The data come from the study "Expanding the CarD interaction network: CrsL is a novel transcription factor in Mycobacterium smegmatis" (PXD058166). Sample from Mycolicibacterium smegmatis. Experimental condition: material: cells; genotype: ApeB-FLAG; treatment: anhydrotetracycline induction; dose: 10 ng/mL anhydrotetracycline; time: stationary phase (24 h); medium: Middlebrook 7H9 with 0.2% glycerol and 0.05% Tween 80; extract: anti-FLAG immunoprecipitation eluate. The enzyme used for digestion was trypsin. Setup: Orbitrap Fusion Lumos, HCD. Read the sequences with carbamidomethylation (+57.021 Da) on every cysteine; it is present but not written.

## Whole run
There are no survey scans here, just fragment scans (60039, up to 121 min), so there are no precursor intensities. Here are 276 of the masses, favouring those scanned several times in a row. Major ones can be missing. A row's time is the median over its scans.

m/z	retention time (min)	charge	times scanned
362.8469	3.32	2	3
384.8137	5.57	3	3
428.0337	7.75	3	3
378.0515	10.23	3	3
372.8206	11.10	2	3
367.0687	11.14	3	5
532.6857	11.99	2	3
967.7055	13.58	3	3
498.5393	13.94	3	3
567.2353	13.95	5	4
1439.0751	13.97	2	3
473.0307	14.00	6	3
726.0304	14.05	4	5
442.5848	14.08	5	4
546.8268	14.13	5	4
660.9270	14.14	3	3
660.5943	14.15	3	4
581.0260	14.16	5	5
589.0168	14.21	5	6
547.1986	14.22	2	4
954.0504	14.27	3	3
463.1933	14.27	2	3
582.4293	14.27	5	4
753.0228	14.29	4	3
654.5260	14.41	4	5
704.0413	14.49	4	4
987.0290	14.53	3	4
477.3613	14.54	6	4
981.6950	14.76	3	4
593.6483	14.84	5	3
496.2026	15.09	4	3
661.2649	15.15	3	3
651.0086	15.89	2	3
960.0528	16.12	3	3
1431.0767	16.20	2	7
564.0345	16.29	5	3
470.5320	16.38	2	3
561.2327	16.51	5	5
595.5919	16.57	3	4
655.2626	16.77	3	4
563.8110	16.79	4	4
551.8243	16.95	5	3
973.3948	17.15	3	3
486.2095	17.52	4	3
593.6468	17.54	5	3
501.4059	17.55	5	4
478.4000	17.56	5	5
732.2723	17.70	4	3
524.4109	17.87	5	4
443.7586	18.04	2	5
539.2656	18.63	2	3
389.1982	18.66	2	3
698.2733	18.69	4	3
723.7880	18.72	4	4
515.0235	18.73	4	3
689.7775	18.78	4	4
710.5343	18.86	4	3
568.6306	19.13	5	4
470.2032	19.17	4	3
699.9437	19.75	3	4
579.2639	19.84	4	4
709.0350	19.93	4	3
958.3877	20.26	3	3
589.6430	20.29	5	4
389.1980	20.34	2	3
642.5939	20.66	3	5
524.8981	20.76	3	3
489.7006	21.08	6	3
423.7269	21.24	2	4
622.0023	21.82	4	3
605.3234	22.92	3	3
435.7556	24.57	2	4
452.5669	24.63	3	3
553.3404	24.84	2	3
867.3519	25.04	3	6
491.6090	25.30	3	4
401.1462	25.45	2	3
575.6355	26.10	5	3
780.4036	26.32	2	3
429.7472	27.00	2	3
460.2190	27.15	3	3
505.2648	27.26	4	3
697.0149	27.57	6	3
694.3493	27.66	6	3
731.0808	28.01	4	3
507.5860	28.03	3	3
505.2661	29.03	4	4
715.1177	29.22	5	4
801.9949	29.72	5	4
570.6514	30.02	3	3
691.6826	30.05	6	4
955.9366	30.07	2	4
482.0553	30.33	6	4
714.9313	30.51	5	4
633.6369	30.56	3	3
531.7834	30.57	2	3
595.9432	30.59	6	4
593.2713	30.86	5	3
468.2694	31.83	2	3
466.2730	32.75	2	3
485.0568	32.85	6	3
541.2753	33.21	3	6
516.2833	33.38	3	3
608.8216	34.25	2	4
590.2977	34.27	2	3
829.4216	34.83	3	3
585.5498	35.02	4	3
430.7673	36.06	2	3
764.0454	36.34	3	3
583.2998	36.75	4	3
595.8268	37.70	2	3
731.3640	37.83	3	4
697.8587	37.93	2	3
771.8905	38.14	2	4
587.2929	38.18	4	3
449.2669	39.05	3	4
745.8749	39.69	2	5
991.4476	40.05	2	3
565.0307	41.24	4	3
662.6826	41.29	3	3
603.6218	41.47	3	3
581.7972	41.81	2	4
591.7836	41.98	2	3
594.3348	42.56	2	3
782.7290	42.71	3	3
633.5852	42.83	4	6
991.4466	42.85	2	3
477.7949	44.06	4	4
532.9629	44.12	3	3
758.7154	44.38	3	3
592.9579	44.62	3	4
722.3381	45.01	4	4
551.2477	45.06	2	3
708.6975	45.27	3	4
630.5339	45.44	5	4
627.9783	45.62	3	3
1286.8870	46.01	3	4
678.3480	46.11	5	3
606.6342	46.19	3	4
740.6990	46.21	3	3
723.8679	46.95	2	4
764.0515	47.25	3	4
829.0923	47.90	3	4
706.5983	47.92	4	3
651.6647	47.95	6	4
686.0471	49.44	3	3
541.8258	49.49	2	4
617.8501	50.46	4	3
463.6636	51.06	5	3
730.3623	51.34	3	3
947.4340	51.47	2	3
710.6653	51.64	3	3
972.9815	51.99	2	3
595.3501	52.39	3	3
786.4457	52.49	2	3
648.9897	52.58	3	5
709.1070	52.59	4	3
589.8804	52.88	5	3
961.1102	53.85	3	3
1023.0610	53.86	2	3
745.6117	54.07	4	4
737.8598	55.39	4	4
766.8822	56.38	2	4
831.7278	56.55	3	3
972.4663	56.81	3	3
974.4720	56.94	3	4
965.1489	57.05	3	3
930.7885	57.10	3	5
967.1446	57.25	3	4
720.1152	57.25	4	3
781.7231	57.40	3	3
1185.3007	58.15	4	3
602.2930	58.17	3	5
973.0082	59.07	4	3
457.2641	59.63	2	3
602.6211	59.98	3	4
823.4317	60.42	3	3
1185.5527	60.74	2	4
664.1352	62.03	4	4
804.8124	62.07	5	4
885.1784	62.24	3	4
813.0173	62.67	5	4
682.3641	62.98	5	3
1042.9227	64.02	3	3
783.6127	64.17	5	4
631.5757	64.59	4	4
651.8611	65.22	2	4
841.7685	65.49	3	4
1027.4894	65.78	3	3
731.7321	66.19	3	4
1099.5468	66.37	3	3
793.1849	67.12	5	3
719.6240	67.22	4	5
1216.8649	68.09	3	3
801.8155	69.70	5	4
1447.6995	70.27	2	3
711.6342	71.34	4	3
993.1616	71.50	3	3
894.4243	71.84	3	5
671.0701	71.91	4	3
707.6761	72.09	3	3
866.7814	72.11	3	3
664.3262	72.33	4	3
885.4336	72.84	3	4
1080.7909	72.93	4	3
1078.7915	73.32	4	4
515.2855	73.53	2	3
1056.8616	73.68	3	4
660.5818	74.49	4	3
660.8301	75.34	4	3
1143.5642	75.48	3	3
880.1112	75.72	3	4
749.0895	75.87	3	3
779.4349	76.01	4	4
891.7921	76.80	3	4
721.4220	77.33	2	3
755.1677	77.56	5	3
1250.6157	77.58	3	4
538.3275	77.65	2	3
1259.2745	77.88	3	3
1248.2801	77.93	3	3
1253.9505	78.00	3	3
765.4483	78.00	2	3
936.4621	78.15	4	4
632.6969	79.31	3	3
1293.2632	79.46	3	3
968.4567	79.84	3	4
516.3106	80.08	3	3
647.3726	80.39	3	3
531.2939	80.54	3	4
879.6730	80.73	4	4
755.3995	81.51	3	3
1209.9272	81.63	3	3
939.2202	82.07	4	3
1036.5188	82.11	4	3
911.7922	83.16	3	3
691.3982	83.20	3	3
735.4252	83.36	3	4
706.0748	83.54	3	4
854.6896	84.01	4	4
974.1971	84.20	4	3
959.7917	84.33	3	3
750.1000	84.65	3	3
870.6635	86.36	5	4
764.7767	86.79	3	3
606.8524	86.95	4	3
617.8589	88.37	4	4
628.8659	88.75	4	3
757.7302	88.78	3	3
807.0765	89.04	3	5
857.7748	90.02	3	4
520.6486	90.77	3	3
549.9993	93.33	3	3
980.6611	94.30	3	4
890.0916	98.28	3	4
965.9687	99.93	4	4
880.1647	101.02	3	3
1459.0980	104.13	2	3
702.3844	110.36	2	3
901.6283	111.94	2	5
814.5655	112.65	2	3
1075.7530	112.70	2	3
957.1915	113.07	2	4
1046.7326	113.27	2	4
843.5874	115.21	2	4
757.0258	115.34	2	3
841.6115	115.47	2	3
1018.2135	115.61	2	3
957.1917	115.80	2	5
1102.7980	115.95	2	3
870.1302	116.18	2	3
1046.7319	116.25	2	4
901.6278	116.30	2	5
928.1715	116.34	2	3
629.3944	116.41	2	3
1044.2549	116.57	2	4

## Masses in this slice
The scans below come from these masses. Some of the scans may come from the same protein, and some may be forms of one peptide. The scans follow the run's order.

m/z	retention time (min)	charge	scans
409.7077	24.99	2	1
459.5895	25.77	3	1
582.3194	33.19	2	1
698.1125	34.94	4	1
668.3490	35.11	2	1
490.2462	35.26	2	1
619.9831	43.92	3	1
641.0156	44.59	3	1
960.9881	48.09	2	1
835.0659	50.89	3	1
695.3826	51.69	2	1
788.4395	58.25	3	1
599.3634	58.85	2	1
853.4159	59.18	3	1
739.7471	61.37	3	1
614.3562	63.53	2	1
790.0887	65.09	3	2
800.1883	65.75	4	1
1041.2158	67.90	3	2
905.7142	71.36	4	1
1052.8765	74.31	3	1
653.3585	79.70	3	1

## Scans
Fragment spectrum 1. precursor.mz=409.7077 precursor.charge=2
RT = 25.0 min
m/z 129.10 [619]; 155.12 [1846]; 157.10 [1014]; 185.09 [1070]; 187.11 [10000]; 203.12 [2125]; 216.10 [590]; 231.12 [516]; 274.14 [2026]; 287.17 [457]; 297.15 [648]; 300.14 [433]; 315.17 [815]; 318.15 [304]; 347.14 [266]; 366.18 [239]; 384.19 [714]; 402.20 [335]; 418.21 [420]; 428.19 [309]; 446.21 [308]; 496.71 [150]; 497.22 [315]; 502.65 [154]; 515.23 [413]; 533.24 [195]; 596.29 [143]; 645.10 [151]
Identified fragments: [(187.11, "y2"), (274.14, "y3"), (231.12, "b2"), (318.15, "b3"), (446.21, "b5"), (300.14, "b3-H2O"), (428.19, "b5-H2O"), (203.12, "a2"), (418.21, "a5"), (129.10, "internal-GV-CO"), (157.10, "internal-GV"), (185.09, "internal-SP"), (216.10, "internal-SAG"), (315.17, "internal-SAGV"), (347.14, "internal-MSAG")]
Match: VMSAGVSPA, 0.99

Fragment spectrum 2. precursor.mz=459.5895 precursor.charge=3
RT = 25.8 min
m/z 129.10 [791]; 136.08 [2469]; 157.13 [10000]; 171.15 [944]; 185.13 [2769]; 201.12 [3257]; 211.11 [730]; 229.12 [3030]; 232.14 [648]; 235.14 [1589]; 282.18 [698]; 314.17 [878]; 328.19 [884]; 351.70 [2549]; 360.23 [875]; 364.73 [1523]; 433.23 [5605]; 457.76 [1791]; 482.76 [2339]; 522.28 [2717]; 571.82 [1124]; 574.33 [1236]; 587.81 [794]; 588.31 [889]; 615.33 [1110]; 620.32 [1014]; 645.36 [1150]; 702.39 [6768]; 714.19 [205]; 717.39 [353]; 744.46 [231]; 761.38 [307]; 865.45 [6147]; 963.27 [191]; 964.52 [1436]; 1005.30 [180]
Identified fragments: [(232.14, "y2"), (360.23, "y3"), (574.33, "y5"), (645.36, "y6"), (702.39, "y7"), (351.70, "y7++"), (865.45, "y8"), (433.23, "y8++"), (964.52, "y9"), (482.76, "y9++"), (185.13, "b2"), (314.17, "b3"), (587.81, "y11-H2O++"), (157.13, "a2"), (201.12, "internal-EV-CO"), (211.11, "internal-EV-H2O"), (229.12, "internal-EV"), (328.19, "internal-EVV"), (136.08, "imm Y"), (588.31, "y11-H2O++ isotope")]
Match: AIEVVYGADVKGR, 0.99

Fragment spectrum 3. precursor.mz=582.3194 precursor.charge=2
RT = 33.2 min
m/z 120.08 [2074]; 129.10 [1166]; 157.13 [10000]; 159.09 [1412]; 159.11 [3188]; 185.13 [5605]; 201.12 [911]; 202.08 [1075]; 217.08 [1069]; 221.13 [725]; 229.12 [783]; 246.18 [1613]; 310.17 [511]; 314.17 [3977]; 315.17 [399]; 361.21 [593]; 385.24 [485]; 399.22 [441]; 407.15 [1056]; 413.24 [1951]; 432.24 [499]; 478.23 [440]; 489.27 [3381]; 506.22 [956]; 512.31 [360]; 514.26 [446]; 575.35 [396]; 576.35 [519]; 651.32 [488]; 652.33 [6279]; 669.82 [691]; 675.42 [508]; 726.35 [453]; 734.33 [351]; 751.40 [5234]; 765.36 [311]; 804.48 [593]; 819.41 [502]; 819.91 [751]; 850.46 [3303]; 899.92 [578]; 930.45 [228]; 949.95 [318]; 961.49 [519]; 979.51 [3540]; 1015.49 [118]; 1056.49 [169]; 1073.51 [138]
Compared with scan 2, this peptide measures about 213.12 Da lighter. Shared peaks include scan 2's b2 and b3. Shifted by that mass: scan 2's y5 to 361.21 (y3 here), y6 to 432.24 (y4 here), y7 to 489.27 (y5 here), y8 to 652.33 (y6 here), y9 to 751.40 (y7 here).
Identified fragments: [(246.18, "y2"), (361.21, "y3"), (432.24, "y4"), (489.27, "y5"), (652.33, "y6"), (751.40, "y7"), (850.46, "y8"), (979.51, "y9"), (185.13, "b2"), (314.17, "b3"), (413.24, "b4"), (512.31, "b5"), (129.10, "y1-H2O"), (961.49, "y9-H2O"), (157.13, "a2"), (385.24, "a4"), (201.12, "internal-EV-CO"), (229.12, "internal-EV"), (407.15, "internal-YGAD")]
Match: AIEVVYGADVK, 0.99

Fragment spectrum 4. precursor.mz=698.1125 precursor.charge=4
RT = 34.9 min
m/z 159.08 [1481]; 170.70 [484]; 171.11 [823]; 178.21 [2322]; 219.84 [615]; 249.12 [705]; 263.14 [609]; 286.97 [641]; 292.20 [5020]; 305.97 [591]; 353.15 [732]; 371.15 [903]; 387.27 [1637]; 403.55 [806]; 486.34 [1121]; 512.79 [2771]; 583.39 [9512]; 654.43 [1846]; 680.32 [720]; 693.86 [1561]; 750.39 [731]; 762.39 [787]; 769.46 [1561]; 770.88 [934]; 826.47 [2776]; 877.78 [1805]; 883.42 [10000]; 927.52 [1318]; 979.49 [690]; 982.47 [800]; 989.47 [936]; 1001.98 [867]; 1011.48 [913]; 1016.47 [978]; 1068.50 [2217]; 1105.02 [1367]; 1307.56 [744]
Identified fragments: [(387.27, "y3"), (486.34, "y4"), (583.39, "y5"), (292.20, "y5++"), (654.43, "y6"), (769.46, "y7"), (826.47, "y8"), (927.52, "y9"), (512.79, "y10++"), (877.78, "y24+++"), (159.08, "b2"), (883.42, "b16++"), (982.47, "b18++"), (1068.50, "b20++"), (1001.98, "b19-H2O++"), (693.86, "parent-NH3++++"), (371.15, "internal-PTGD")]
Match: SASEIYHVEARPQAPEPTGDAPVVLR, 0.90

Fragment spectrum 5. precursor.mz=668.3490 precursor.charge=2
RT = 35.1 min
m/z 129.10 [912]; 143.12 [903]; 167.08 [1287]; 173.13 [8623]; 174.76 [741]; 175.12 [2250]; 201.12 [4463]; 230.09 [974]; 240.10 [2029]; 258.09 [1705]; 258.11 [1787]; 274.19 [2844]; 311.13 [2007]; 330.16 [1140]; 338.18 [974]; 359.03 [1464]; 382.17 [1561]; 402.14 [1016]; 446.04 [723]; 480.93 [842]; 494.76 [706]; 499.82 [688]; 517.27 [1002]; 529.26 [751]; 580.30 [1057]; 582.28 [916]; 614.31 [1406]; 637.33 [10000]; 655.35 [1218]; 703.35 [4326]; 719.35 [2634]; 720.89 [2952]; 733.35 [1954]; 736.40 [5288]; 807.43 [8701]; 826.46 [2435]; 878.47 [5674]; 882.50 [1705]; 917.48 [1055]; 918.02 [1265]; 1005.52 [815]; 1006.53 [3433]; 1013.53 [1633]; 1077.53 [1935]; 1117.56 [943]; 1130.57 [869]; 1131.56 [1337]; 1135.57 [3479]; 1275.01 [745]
Identified fragments: [(175.12, "y1"), (338.18, "y2"), (580.30, "y4"), (637.33, "y5"), (736.40, "y6"), (807.43, "y7"), (878.47, "y8"), (1006.53, "y9"), (1135.57, "y10"), (201.12, "b2"), (330.16, "b3"), (529.26, "b5"), (494.76, "y9-H2O++"), (1117.56, "y10-H2O"), (582.28, "b6-H2O"), (173.13, "a2"), (240.10, "internal-EQ-H2O"), (258.11, "internal-EQ")]
Match: TVEQAAVGELYR, 0.99

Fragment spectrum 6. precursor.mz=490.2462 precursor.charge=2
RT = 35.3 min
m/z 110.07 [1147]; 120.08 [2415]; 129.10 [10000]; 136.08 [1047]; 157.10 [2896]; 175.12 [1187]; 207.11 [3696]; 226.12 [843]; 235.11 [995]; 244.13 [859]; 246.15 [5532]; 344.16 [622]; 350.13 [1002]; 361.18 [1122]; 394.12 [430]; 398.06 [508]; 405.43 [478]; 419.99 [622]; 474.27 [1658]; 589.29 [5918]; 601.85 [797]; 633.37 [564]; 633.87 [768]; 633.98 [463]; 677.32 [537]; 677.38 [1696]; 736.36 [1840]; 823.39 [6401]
Identified fragments: [(175.12, "y1"), (246.15, "y2"), (361.18, "y3"), (474.27, "y4"), (589.29, "y5"), (736.36, "y6"), (823.39, "y7"), (157.10, "b2"), (244.13, "b3"), (344.16, "y3-NH3"), (226.12, "b3-H2O"), (129.10, "a2"), (207.11, "internal-SF-CO"), (235.11, "internal-SF"), (350.13, "internal-SFD"), (120.08, "imm F")]
Match: GVSFDIDAR, 0.99

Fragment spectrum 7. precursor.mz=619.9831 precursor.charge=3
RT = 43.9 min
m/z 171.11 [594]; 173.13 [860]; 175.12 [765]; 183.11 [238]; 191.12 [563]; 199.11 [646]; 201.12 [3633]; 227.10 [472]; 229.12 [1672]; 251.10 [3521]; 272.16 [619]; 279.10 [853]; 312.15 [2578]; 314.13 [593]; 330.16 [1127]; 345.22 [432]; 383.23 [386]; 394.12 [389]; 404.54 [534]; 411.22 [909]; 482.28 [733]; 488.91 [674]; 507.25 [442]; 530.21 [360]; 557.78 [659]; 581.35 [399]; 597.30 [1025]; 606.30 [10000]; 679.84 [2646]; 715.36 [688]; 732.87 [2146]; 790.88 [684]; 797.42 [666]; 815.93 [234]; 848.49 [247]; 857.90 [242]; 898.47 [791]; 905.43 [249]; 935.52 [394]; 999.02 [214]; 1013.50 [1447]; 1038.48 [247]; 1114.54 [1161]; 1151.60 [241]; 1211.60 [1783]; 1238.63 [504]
Identified fragments: [(175.12, "y1"), (345.22, "y3"), (482.28, "y4"), (581.35, "y5"), (797.42, "y7"), (898.47, "y8"), (1013.50, "y9"), (507.25, "y9++"), (1114.54, "y10"), (557.78, "y10++"), (1211.60, "y11"), (606.30, "y11++"), (679.84, "y12++"), (715.36, "y13++"), (229.12, "b2"), (330.16, "b3"), (597.30, "y11-H2O++"), (312.15, "b3-H2O"), (411.22, "b4-H2O"), (201.12, "a2"), (171.11, "internal-VA"), (199.11, "internal-PT"), (272.16, "internal-TVA"), (314.13, "internal-PTD"), (530.21, "internal-PTDTD")]
Match: DLTVAFPTDTDTVHAVR, 0.99

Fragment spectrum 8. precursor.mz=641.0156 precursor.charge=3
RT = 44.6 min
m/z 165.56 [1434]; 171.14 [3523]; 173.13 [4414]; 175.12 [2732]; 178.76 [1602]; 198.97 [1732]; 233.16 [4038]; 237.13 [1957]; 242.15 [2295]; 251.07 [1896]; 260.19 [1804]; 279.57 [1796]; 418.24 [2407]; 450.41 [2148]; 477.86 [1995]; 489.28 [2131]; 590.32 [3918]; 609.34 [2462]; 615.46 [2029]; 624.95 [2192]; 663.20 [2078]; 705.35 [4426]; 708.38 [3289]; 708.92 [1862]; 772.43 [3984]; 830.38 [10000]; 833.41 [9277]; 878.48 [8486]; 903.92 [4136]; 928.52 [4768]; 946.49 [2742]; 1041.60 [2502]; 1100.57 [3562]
Identified fragments: [(175.12, "y1"), (418.24, "y4"), (489.28, "y5"), (590.32, "y6"), (705.35, "y7"), (833.41, "y9"), (946.49, "y10"), (1100.57, "y12"), (708.38, "b6"), (878.48, "b8")]
Match: ARFAVYIGPLGADTAATAR, 0.99
Likely also present: AAVIGVAAVDAGLR [z=2] - b3 242.15, y8 772.43, y10 928.52, y11 1041.60

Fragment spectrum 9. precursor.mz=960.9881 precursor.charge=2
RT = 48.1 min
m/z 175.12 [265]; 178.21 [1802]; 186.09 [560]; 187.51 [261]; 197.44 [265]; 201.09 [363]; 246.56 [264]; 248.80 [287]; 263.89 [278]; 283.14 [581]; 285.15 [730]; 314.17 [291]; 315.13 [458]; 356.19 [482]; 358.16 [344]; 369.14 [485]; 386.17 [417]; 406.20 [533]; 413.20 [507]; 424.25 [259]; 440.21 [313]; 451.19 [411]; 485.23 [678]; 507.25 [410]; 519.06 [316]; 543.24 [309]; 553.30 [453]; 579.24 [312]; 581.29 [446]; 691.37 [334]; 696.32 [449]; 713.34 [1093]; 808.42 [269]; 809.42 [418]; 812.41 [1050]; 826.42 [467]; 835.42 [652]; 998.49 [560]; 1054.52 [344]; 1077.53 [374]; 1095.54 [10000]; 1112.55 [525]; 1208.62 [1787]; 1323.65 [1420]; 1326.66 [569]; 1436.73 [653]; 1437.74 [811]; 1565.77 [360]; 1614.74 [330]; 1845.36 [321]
Identified fragments: [(175.12, "y1"), (406.20, "y4"), (507.25, "y5"), (691.37, "y7"), (835.42, "y9"), (998.49, "y10"), (1095.54, "y11"), (1208.62, "y12"), (1323.65, "y13"), (1436.73, "y14"), (1565.77, "y15"), (285.15, "b3"), (356.19, "b4"), (485.23, "b5"), (713.34, "b7"), (826.42, "b8"), (1077.53, "y11-H2O"), (581.29, "b6-NH3"), (696.32, "b7-NH3"), (808.42, "b8-H2O"), (186.09, "internal-AN"), (201.09, "internal-AE"), (314.17, "internal-AEL"), (315.13, "internal-NAE"), (358.16, "internal-ELD"), (386.17, "internal-ANAE"), (1437.74, "y14 isotope")]
Match: VANAELDLPYGSALTSSGR, 0.99

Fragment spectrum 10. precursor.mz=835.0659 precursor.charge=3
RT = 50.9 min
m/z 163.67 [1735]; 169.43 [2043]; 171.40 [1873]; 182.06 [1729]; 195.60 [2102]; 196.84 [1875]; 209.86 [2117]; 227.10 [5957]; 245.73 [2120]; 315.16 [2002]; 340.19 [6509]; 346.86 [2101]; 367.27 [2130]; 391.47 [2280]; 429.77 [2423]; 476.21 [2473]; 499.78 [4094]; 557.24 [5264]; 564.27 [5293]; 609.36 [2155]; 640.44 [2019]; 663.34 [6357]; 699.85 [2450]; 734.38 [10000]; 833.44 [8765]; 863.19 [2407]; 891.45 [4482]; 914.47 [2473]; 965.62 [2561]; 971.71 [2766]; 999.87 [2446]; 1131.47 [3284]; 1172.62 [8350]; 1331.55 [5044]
Identified fragments: [(564.27, "y5"), (663.34, "y6"), (734.38, "y7"), (833.44, "y8"), (1172.62, "y11"), (1131.47, "b10"), (1331.55, "b12"), (340.19, "internal-PEL"), (609.36, "internal-PELVAV")]
Match: CPLAIDECTAAEPELVAVSTNSR, 0.90

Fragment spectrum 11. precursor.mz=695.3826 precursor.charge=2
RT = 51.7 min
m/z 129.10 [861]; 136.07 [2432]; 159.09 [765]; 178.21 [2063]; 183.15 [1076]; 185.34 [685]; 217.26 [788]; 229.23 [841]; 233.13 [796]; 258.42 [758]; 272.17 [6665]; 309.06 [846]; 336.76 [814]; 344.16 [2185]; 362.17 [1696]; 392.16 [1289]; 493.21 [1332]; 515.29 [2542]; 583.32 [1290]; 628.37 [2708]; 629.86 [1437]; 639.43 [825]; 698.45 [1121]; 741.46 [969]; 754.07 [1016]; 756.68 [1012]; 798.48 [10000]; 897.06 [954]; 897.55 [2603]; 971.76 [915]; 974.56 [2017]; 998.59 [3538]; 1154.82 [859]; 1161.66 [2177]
Identified fragments: [(272.17, "y2"), (515.29, "y5"), (628.37, "y6"), (741.46, "y7"), (798.48, "y8"), (897.55, "y9"), (998.59, "y10"), (1161.66, "y11"), (629.86, "y12++"), (392.16, "b3"), (493.21, "b4"), (344.16, "internal-PYT-H2O"), (362.17, "internal-PYT"), (136.07, "imm Y")]
Match: MPYTVGLLGSVPR, 0.99

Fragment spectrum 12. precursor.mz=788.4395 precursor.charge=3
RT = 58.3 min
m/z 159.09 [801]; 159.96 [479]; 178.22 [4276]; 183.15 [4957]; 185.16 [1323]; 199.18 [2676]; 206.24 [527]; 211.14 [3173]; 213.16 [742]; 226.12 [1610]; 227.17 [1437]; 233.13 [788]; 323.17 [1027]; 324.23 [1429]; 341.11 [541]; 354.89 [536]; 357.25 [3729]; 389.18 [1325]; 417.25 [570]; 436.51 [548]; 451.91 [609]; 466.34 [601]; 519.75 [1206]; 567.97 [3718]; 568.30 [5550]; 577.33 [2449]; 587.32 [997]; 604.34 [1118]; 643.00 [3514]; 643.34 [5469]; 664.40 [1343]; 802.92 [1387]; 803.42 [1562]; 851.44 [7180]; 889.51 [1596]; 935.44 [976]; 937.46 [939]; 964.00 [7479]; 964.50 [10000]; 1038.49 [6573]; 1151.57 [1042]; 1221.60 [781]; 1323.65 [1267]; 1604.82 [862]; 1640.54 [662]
Identified fragments: [(587.32, "y5"), (1038.49, "y9"), (519.75, "y9++"), (1151.57, "y10"), (1323.65, "y12"), (1604.82, "y15"), (802.92, "y15++"), (851.44, "y16++"), (964.00, "y19++"), (227.17, "b2"), (324.23, "b3"), (199.18, "a2"), (226.12, "internal-PGA"), (323.17, "internal-PGAP"), (803.42, "y15++ isotope"), (964.50, "y19++ isotope")]
Match: LIPIPGAPPALTAIPHGCPFAPR, 0.90

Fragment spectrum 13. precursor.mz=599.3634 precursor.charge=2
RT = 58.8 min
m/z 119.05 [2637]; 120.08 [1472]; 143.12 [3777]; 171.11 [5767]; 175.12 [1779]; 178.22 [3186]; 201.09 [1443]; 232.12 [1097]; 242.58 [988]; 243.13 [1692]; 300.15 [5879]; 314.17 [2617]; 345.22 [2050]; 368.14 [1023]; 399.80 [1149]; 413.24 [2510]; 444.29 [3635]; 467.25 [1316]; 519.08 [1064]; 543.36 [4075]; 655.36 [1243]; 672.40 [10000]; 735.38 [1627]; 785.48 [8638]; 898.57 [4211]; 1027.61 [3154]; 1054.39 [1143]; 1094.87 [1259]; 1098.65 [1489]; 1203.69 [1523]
Identified fragments: [(175.12, "y1"), (345.22, "y3"), (444.29, "y4"), (543.36, "y5"), (672.40, "y6"), (785.48, "y7"), (898.57, "y8"), (1027.61, "y9"), (1098.65, "y10"), (171.11, "b2"), (300.15, "b3"), (413.24, "b4"), (655.36, "b6"), (143.12, "a2"), (201.09, "internal-AE"), (243.13, "internal-EL"), (314.17, "internal-AEL")]
Match: VAELLEVVGLR, 0.99

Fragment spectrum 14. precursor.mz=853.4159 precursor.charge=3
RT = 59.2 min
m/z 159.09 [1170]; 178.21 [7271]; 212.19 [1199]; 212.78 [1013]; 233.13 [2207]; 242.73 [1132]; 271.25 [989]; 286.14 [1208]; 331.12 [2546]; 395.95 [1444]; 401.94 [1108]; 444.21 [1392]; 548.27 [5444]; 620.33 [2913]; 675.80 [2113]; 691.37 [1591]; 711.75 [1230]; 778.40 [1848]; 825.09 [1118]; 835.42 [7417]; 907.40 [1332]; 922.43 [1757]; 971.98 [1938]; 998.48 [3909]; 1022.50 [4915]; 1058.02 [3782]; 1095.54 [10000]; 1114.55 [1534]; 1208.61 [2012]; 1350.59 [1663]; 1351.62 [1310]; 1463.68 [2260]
Identified fragments: [(620.33, "y6"), (691.37, "y7"), (778.40, "y8"), (835.42, "y9"), (998.48, "y10"), (1095.54, "y11"), (548.27, "y11++"), (1208.61, "y12"), (922.43, "y18++"), (971.98, "y19++"), (1022.50, "y20++"), (1058.02, "y21++"), (1114.55, "y22++"), (331.12, "b4"), (444.21, "b5"), (1350.59, "b14"), (1463.68, "b15"), (286.14, "internal-GDI")]
Match: ASGDIATVANAELDLPYGSALTSSGR with a sodium ion in place of a proton (+21.982 Da); the site is not settled, 0.40

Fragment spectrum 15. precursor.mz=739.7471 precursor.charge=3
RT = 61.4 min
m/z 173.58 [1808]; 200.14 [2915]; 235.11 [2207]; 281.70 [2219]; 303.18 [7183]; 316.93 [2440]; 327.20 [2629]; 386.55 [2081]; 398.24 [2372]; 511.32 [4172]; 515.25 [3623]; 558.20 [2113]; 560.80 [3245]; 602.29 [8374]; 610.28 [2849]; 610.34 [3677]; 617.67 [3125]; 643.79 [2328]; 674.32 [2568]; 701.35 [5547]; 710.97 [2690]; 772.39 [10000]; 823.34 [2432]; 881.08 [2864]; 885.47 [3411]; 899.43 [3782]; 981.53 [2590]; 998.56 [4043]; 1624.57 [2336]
Identified fragments: [(303.18, "y2"), (515.25, "y4"), (602.29, "y5"), (701.35, "y6"), (772.39, "y7"), (885.47, "y8"), (998.56, "y9"), (511.32, "b5"), (981.53, "y9-NH3"), (398.24, "internal-LANV"), (610.28, "internal-PTPENA")]
Match: ILANVPTPENAVLLAVSPDQR, 0.90

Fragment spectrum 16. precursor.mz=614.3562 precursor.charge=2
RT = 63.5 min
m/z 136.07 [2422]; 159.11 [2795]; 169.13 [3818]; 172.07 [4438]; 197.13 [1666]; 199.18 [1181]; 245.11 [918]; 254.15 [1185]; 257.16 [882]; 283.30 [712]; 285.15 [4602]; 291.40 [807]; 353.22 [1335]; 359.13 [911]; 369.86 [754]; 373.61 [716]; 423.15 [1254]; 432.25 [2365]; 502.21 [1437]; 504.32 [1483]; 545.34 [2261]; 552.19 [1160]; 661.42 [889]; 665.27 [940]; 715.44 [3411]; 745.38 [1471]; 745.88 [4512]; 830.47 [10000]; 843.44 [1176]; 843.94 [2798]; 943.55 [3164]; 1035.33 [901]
Identified fragments: [(432.25, "y4"), (545.34, "y5"), (715.44, "y7"), (830.47, "y8"), (943.55, "y9"), (172.07, "b2"), (285.15, "b3"), (257.16, "a3")]
Match: GNLIDGLISAVR, 0.99

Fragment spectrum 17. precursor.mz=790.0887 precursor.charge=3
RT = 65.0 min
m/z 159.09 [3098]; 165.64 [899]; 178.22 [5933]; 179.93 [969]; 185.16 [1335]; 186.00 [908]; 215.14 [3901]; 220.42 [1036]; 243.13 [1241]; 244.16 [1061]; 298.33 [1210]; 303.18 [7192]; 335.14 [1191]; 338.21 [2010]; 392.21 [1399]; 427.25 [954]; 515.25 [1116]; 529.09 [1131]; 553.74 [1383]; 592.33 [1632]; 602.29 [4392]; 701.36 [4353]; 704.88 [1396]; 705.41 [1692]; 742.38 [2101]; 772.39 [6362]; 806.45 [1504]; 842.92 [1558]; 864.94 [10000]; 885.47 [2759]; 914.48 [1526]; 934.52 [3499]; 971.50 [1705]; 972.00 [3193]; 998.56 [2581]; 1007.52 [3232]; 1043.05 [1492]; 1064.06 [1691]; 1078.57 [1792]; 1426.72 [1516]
Against scan 15, this peptide measures about 151.02 Da heavier. The peaks in common include scan 15's y2, y4, y5, y6, y7, y8 and y9.
Identified fragments: [(303.18, "y2"), (515.25, "y4"), (602.29, "y5"), (701.36, "y6"), (772.39, "y7"), (885.47, "y8"), (998.56, "y9"), (864.94, "y16++"), (914.48, "y17++"), (971.50, "y18++"), (243.13, "b2"), (338.21, "b3-H2O"), (215.14, "a2"), (972.00, "y18++ isotope")]
Match: EILANVPTPENAVLLAVSPDQR with a sodium ion in place of a proton (+21.982 Da); the site is not settled, 0.90

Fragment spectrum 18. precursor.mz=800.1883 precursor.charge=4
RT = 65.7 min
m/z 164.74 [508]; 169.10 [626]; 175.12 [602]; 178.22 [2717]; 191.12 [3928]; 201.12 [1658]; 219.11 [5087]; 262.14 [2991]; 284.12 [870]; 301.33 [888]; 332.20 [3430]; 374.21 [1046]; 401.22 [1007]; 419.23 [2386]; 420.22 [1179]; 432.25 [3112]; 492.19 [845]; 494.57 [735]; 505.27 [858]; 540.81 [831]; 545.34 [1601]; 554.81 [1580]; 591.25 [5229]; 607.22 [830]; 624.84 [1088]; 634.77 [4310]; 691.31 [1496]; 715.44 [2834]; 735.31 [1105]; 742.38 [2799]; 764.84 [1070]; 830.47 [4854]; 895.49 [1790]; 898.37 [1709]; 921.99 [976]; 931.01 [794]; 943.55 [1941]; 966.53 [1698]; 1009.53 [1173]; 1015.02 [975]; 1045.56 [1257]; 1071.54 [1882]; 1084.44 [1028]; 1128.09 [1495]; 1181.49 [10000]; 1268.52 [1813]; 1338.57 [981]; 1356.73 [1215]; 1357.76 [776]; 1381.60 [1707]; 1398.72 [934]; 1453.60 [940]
Relative to scan 16, this peptide measures about 1970.03 Da heavier. The peaks in common include that scan's y4, y5, y7, y8 and y9.
Identified fragments: [(175.12, "y1"), (432.25, "y4"), (545.34, "y5"), (715.44, "y7"), (830.47, "y8"), (943.55, "y9"), (1356.73, "y13"), (895.49, "y17++"), (931.01, "y18++"), (966.53, "y19++"), (1045.56, "y21++"), (742.38, "b8"), (420.22, "b9++"), (1009.53, "b11"), (505.27, "b11++"), (554.81, "b12++"), (1071.54, "b23++"), (1128.09, "b24++"), (921.99, "y18-H2O++"), (624.84, "b14-H2O++")]
Match: GRGIESAAPLGVSAAAASFKEGNLIDGLISAVR, 0.90

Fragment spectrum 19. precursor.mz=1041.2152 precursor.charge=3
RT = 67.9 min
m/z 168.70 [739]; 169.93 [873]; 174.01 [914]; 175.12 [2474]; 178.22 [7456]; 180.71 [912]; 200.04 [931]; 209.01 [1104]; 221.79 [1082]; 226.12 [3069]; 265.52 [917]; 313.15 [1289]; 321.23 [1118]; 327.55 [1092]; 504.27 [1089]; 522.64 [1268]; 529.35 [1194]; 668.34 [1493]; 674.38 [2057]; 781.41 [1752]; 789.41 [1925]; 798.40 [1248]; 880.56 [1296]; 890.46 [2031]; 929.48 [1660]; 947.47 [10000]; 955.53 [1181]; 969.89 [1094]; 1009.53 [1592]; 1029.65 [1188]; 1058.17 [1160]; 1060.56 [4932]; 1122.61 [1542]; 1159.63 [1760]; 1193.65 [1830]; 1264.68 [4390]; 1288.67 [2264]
Identified fragments: [(175.12, "y1"), (504.27, "y4"), (674.38, "y6"), (789.41, "y7"), (890.46, "y8"), (947.47, "y9"), (1060.56, "y10"), (1159.63, "y11"), (1288.67, "y12"), (929.48, "y18++"), (668.34, "b6"), (781.41, "b7"), (1009.53, "b9"), (1122.61, "b10"), (1193.65, "b11"), (1264.68, "b12"), (226.12, "internal-PQ"), (313.15, "internal-PQS")]
Match: STTLHQILDLAAPQSGSIEVLGTDVATLDR, 0.99

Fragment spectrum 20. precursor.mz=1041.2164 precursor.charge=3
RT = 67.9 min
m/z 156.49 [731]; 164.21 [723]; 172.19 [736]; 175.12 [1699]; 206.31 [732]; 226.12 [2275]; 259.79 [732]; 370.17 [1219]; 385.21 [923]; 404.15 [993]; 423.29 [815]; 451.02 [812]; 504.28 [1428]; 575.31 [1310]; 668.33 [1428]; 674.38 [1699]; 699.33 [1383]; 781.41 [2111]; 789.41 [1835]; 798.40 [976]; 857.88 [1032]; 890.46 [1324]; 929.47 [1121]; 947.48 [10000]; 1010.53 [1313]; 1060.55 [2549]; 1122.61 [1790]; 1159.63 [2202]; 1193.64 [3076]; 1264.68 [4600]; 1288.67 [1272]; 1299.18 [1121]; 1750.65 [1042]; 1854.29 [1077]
Same precursor as scan 19 and at about the same time. The peaks in common include scan 19's y6, y7, y8, y9, y10, y11, y12 and y18++.
Identified fragments: [(175.12, "y1"), (504.28, "y4"), (575.31, "y5"), (674.38, "y6"), (789.41, "y7"), (890.46, "y8"), (947.48, "y9"), (1060.55, "y10"), (1159.63, "y11"), (1288.67, "y12"), (929.47, "y18++"), (668.33, "b6"), (781.41, "b7"), (1122.61, "b10"), (1193.64, "b11"), (1264.68, "b12"), (385.21, "b4-H2O"), (226.12, "internal-PQ"), (370.17, "internal-PQSG")]
Match: STTLHQILDLAAPQSGSIEVLGTDVATLDR, 0.99

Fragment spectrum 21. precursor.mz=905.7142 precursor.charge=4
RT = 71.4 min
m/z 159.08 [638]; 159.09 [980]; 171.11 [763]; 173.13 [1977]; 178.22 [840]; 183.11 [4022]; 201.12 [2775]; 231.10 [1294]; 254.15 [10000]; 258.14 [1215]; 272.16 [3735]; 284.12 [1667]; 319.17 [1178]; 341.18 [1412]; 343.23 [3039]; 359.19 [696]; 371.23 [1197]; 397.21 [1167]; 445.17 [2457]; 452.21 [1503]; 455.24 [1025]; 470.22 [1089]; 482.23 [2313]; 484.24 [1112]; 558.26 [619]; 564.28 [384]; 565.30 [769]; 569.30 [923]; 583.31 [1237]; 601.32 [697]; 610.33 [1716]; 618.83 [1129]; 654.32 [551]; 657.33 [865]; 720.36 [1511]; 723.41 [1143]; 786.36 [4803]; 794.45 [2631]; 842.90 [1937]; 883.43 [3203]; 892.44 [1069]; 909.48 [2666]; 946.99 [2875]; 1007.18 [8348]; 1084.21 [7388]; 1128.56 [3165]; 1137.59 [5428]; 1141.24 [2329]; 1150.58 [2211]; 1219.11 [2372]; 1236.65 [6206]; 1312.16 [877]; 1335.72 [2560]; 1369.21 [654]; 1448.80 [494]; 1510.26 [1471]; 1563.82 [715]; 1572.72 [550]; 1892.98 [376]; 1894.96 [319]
Identified fragments: [(319.17, "y3"), (482.23, "y4"), (610.33, "y5"), (723.41, "y6"), (794.45, "y7"), (909.48, "y8"), (455.24, "y8++"), (1137.59, "y10"), (569.30, "y10++"), (1236.65, "y11"), (618.83, "y11++"), (1335.72, "y12"), (1448.80, "y13"), (1563.82, "y14"), (1892.98, "y17"), (946.99, "y17++"), (1150.58, "y20++"), (1219.11, "y21++"), (1312.16, "y23++"), (1510.26, "y27++"), (1007.18, "y27+++"), (201.12, "b2"), (272.16, "b3"), (371.23, "b4"), (601.32, "b6"), (183.11, "b2-H2O"), (254.15, "b3-H2O"), (583.31, "b6-H2O"), (173.13, "a2"), (343.23, "a4"), (159.08, "internal-SA"), (171.11, "internal-AV"), (231.10, "internal-TE"), (258.14, "internal-SAV"), (284.12, "internal-EPG"), (359.19, "internal-SAVT"), (397.21, "internal-PGEL"), (445.17, "internal-PTMD"), (484.24, "internal-PGELS"), (558.26, "internal-PTMDL"), (657.33, "internal-PTMDLV")]
Match: ISAVTEPGELSVHYPFPTMDLVVLDDALKYGSR, 0.99

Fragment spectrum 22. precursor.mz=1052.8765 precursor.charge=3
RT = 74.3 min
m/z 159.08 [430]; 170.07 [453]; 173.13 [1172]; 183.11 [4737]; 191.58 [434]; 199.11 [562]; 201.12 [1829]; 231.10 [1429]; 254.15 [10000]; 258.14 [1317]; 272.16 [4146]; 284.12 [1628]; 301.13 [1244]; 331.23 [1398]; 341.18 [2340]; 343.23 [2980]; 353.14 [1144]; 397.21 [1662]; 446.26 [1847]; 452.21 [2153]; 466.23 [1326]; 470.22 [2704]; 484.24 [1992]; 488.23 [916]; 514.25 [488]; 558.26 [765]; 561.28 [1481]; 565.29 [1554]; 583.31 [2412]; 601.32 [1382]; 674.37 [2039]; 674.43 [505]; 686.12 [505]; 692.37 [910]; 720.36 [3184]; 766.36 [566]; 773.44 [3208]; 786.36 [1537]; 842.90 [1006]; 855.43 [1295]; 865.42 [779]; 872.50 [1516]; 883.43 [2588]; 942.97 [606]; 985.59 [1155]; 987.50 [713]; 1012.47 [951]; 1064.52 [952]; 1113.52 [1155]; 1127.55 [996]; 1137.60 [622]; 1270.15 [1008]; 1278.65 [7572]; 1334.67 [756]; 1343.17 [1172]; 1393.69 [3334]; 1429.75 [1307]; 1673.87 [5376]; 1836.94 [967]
Relative to scan 21, this peptide measures about 463.22 Da lighter. The peaks in common include that scan's b2, b3 and b6. Moved by the same mass: that scan's y7 to 331.23 (y3 here), y8 to 446.26 (y4 here), y10 to 674.37 (y6 here), y11 to 773.44 (y7 here), y12 to 872.50 (y8 here).
Identified fragments: [(331.23, "y3"), (446.26, "y4"), (561.28, "y5"), (674.37, "y6"), (773.44, "y7"), (872.50, "y8"), (985.59, "y9"), (1429.75, "y13"), (1673.87, "y15"), (1836.94, "y16"), (987.50, "y17++"), (1278.65, "y23++"), (1343.17, "y24++"), (1393.69, "y25++"), (201.12, "b2"), (272.16, "b3"), (601.32, "b6"), (1270.15, "y23-NH3++"), (1334.67, "y24-NH3++"), (183.11, "b2-H2O"), (254.15, "b3-H2O"), (583.31, "b6-H2O"), (855.43, "b16-H2O++"), (173.13, "a2"), (159.08, "internal-SA"), (199.11, "internal-PT"), (231.10, "internal-TE"), (258.14, "internal-SAV"), (284.12, "internal-EPG"), (301.13, "internal-HY"), (397.21, "internal-PGEL"), (484.24, "internal-PGELS"), (558.26, "internal-PTMDL")]
Match: ISAVTEPGELSVHYPFPTMDLVVLDDALK, 0.99

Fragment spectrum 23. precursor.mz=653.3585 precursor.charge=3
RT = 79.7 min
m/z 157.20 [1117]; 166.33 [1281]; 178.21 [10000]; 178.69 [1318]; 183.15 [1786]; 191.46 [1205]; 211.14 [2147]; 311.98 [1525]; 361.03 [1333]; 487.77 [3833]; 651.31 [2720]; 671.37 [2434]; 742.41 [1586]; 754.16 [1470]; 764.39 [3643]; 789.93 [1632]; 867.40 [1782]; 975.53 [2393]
Identified fragments: [(651.31, "y6"), (764.39, "y7"), (487.77, "y9++"), (211.14, "b2"), (671.37, "b6"), (183.15, "a2")]
Match: LPVFDVLAEPLIANGFDK, 0.90

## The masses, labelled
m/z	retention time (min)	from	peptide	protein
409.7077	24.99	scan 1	VMSAGVSPA	MSMEG_4692
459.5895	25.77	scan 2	AIEVVYGADVKGR	MSMEG_4692
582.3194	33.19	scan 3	AIEVVYGADVK	MSMEG_4692
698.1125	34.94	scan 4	SASEIYHVEARPQAPEPTGDAPVVLR	oppD
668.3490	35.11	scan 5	TVEQAAVGELYR	oppD
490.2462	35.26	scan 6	GVSFDIDAR	oppD
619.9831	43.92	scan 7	DLTVAFPTDTDTVHAVR	oppD
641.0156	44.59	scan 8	ARFAVYIGPLGADTAATAR	MSMEG_4692
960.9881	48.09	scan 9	VANAELDLPYGSALTSSGR	MSMEG_4692
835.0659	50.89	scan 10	CPLAIDECTAAEPELVAVSTNSR	oppD
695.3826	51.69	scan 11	MPYTVGLLGSVPR	oppD
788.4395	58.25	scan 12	LIPIPGAPPALTAIPHGCPFAPR	oppD
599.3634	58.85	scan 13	VAELLEVVGLR	oppD
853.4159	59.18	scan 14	ASGDIATVANAELDLPYGSALTSSGR with a sodium ion in place of a proton (+21.982 Da); the site is not settled (only a guess)	MSMEG_4692, if the peptide is right
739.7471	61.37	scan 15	ILANVPTPENAVLLAVSPDQR	MSMEG_4692
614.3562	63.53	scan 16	GNLIDGLISAVR	MSMEG_4692
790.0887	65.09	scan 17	EILANVPTPENAVLLAVSPDQR with a sodium ion in place of a proton (+21.982 Da); the site is not settled	MSMEG_4692
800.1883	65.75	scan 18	GRGIESAAPLGVSAAAASFKEGNLIDGLISAVR	MSMEG_4692
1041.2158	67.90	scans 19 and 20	STTLHQILDLAAPQSGSIEVLGTDVATLDR	oppD
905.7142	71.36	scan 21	ISAVTEPGELSVHYPFPTMDLVVLDDALKYGSR	MSMEG_4692
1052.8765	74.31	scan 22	ISAVTEPGELSVHYPFPTMDLVVLDDALK	MSMEG_4692
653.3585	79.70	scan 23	LPVFDVLAEPLIANGFDK	oppD

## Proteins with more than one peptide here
- Scans 1, 2, 3, 8, 9, 15, 16, 17, 18, 21 and 22: 11 peptides of Uncharacterized protein MSMEG_4692/MSMEI_4575 (MSMEG_4692, A0R1B5). These scans cover residues 9-60 and 64-157 of its 157 residues. Scan 14 may belong here too.
- Scans 4, 5, 6, 7, 10, 11, 12, 13, 19, 20 and 23: 10 peptides of ABC transporter, ATP-binding protein OppD (oppD, A0R260). These scans cover residues 9-34, 233-244, 248-260, 269-314, 330-355, 405-434, 459-476 and 483-493 of its 614 residues.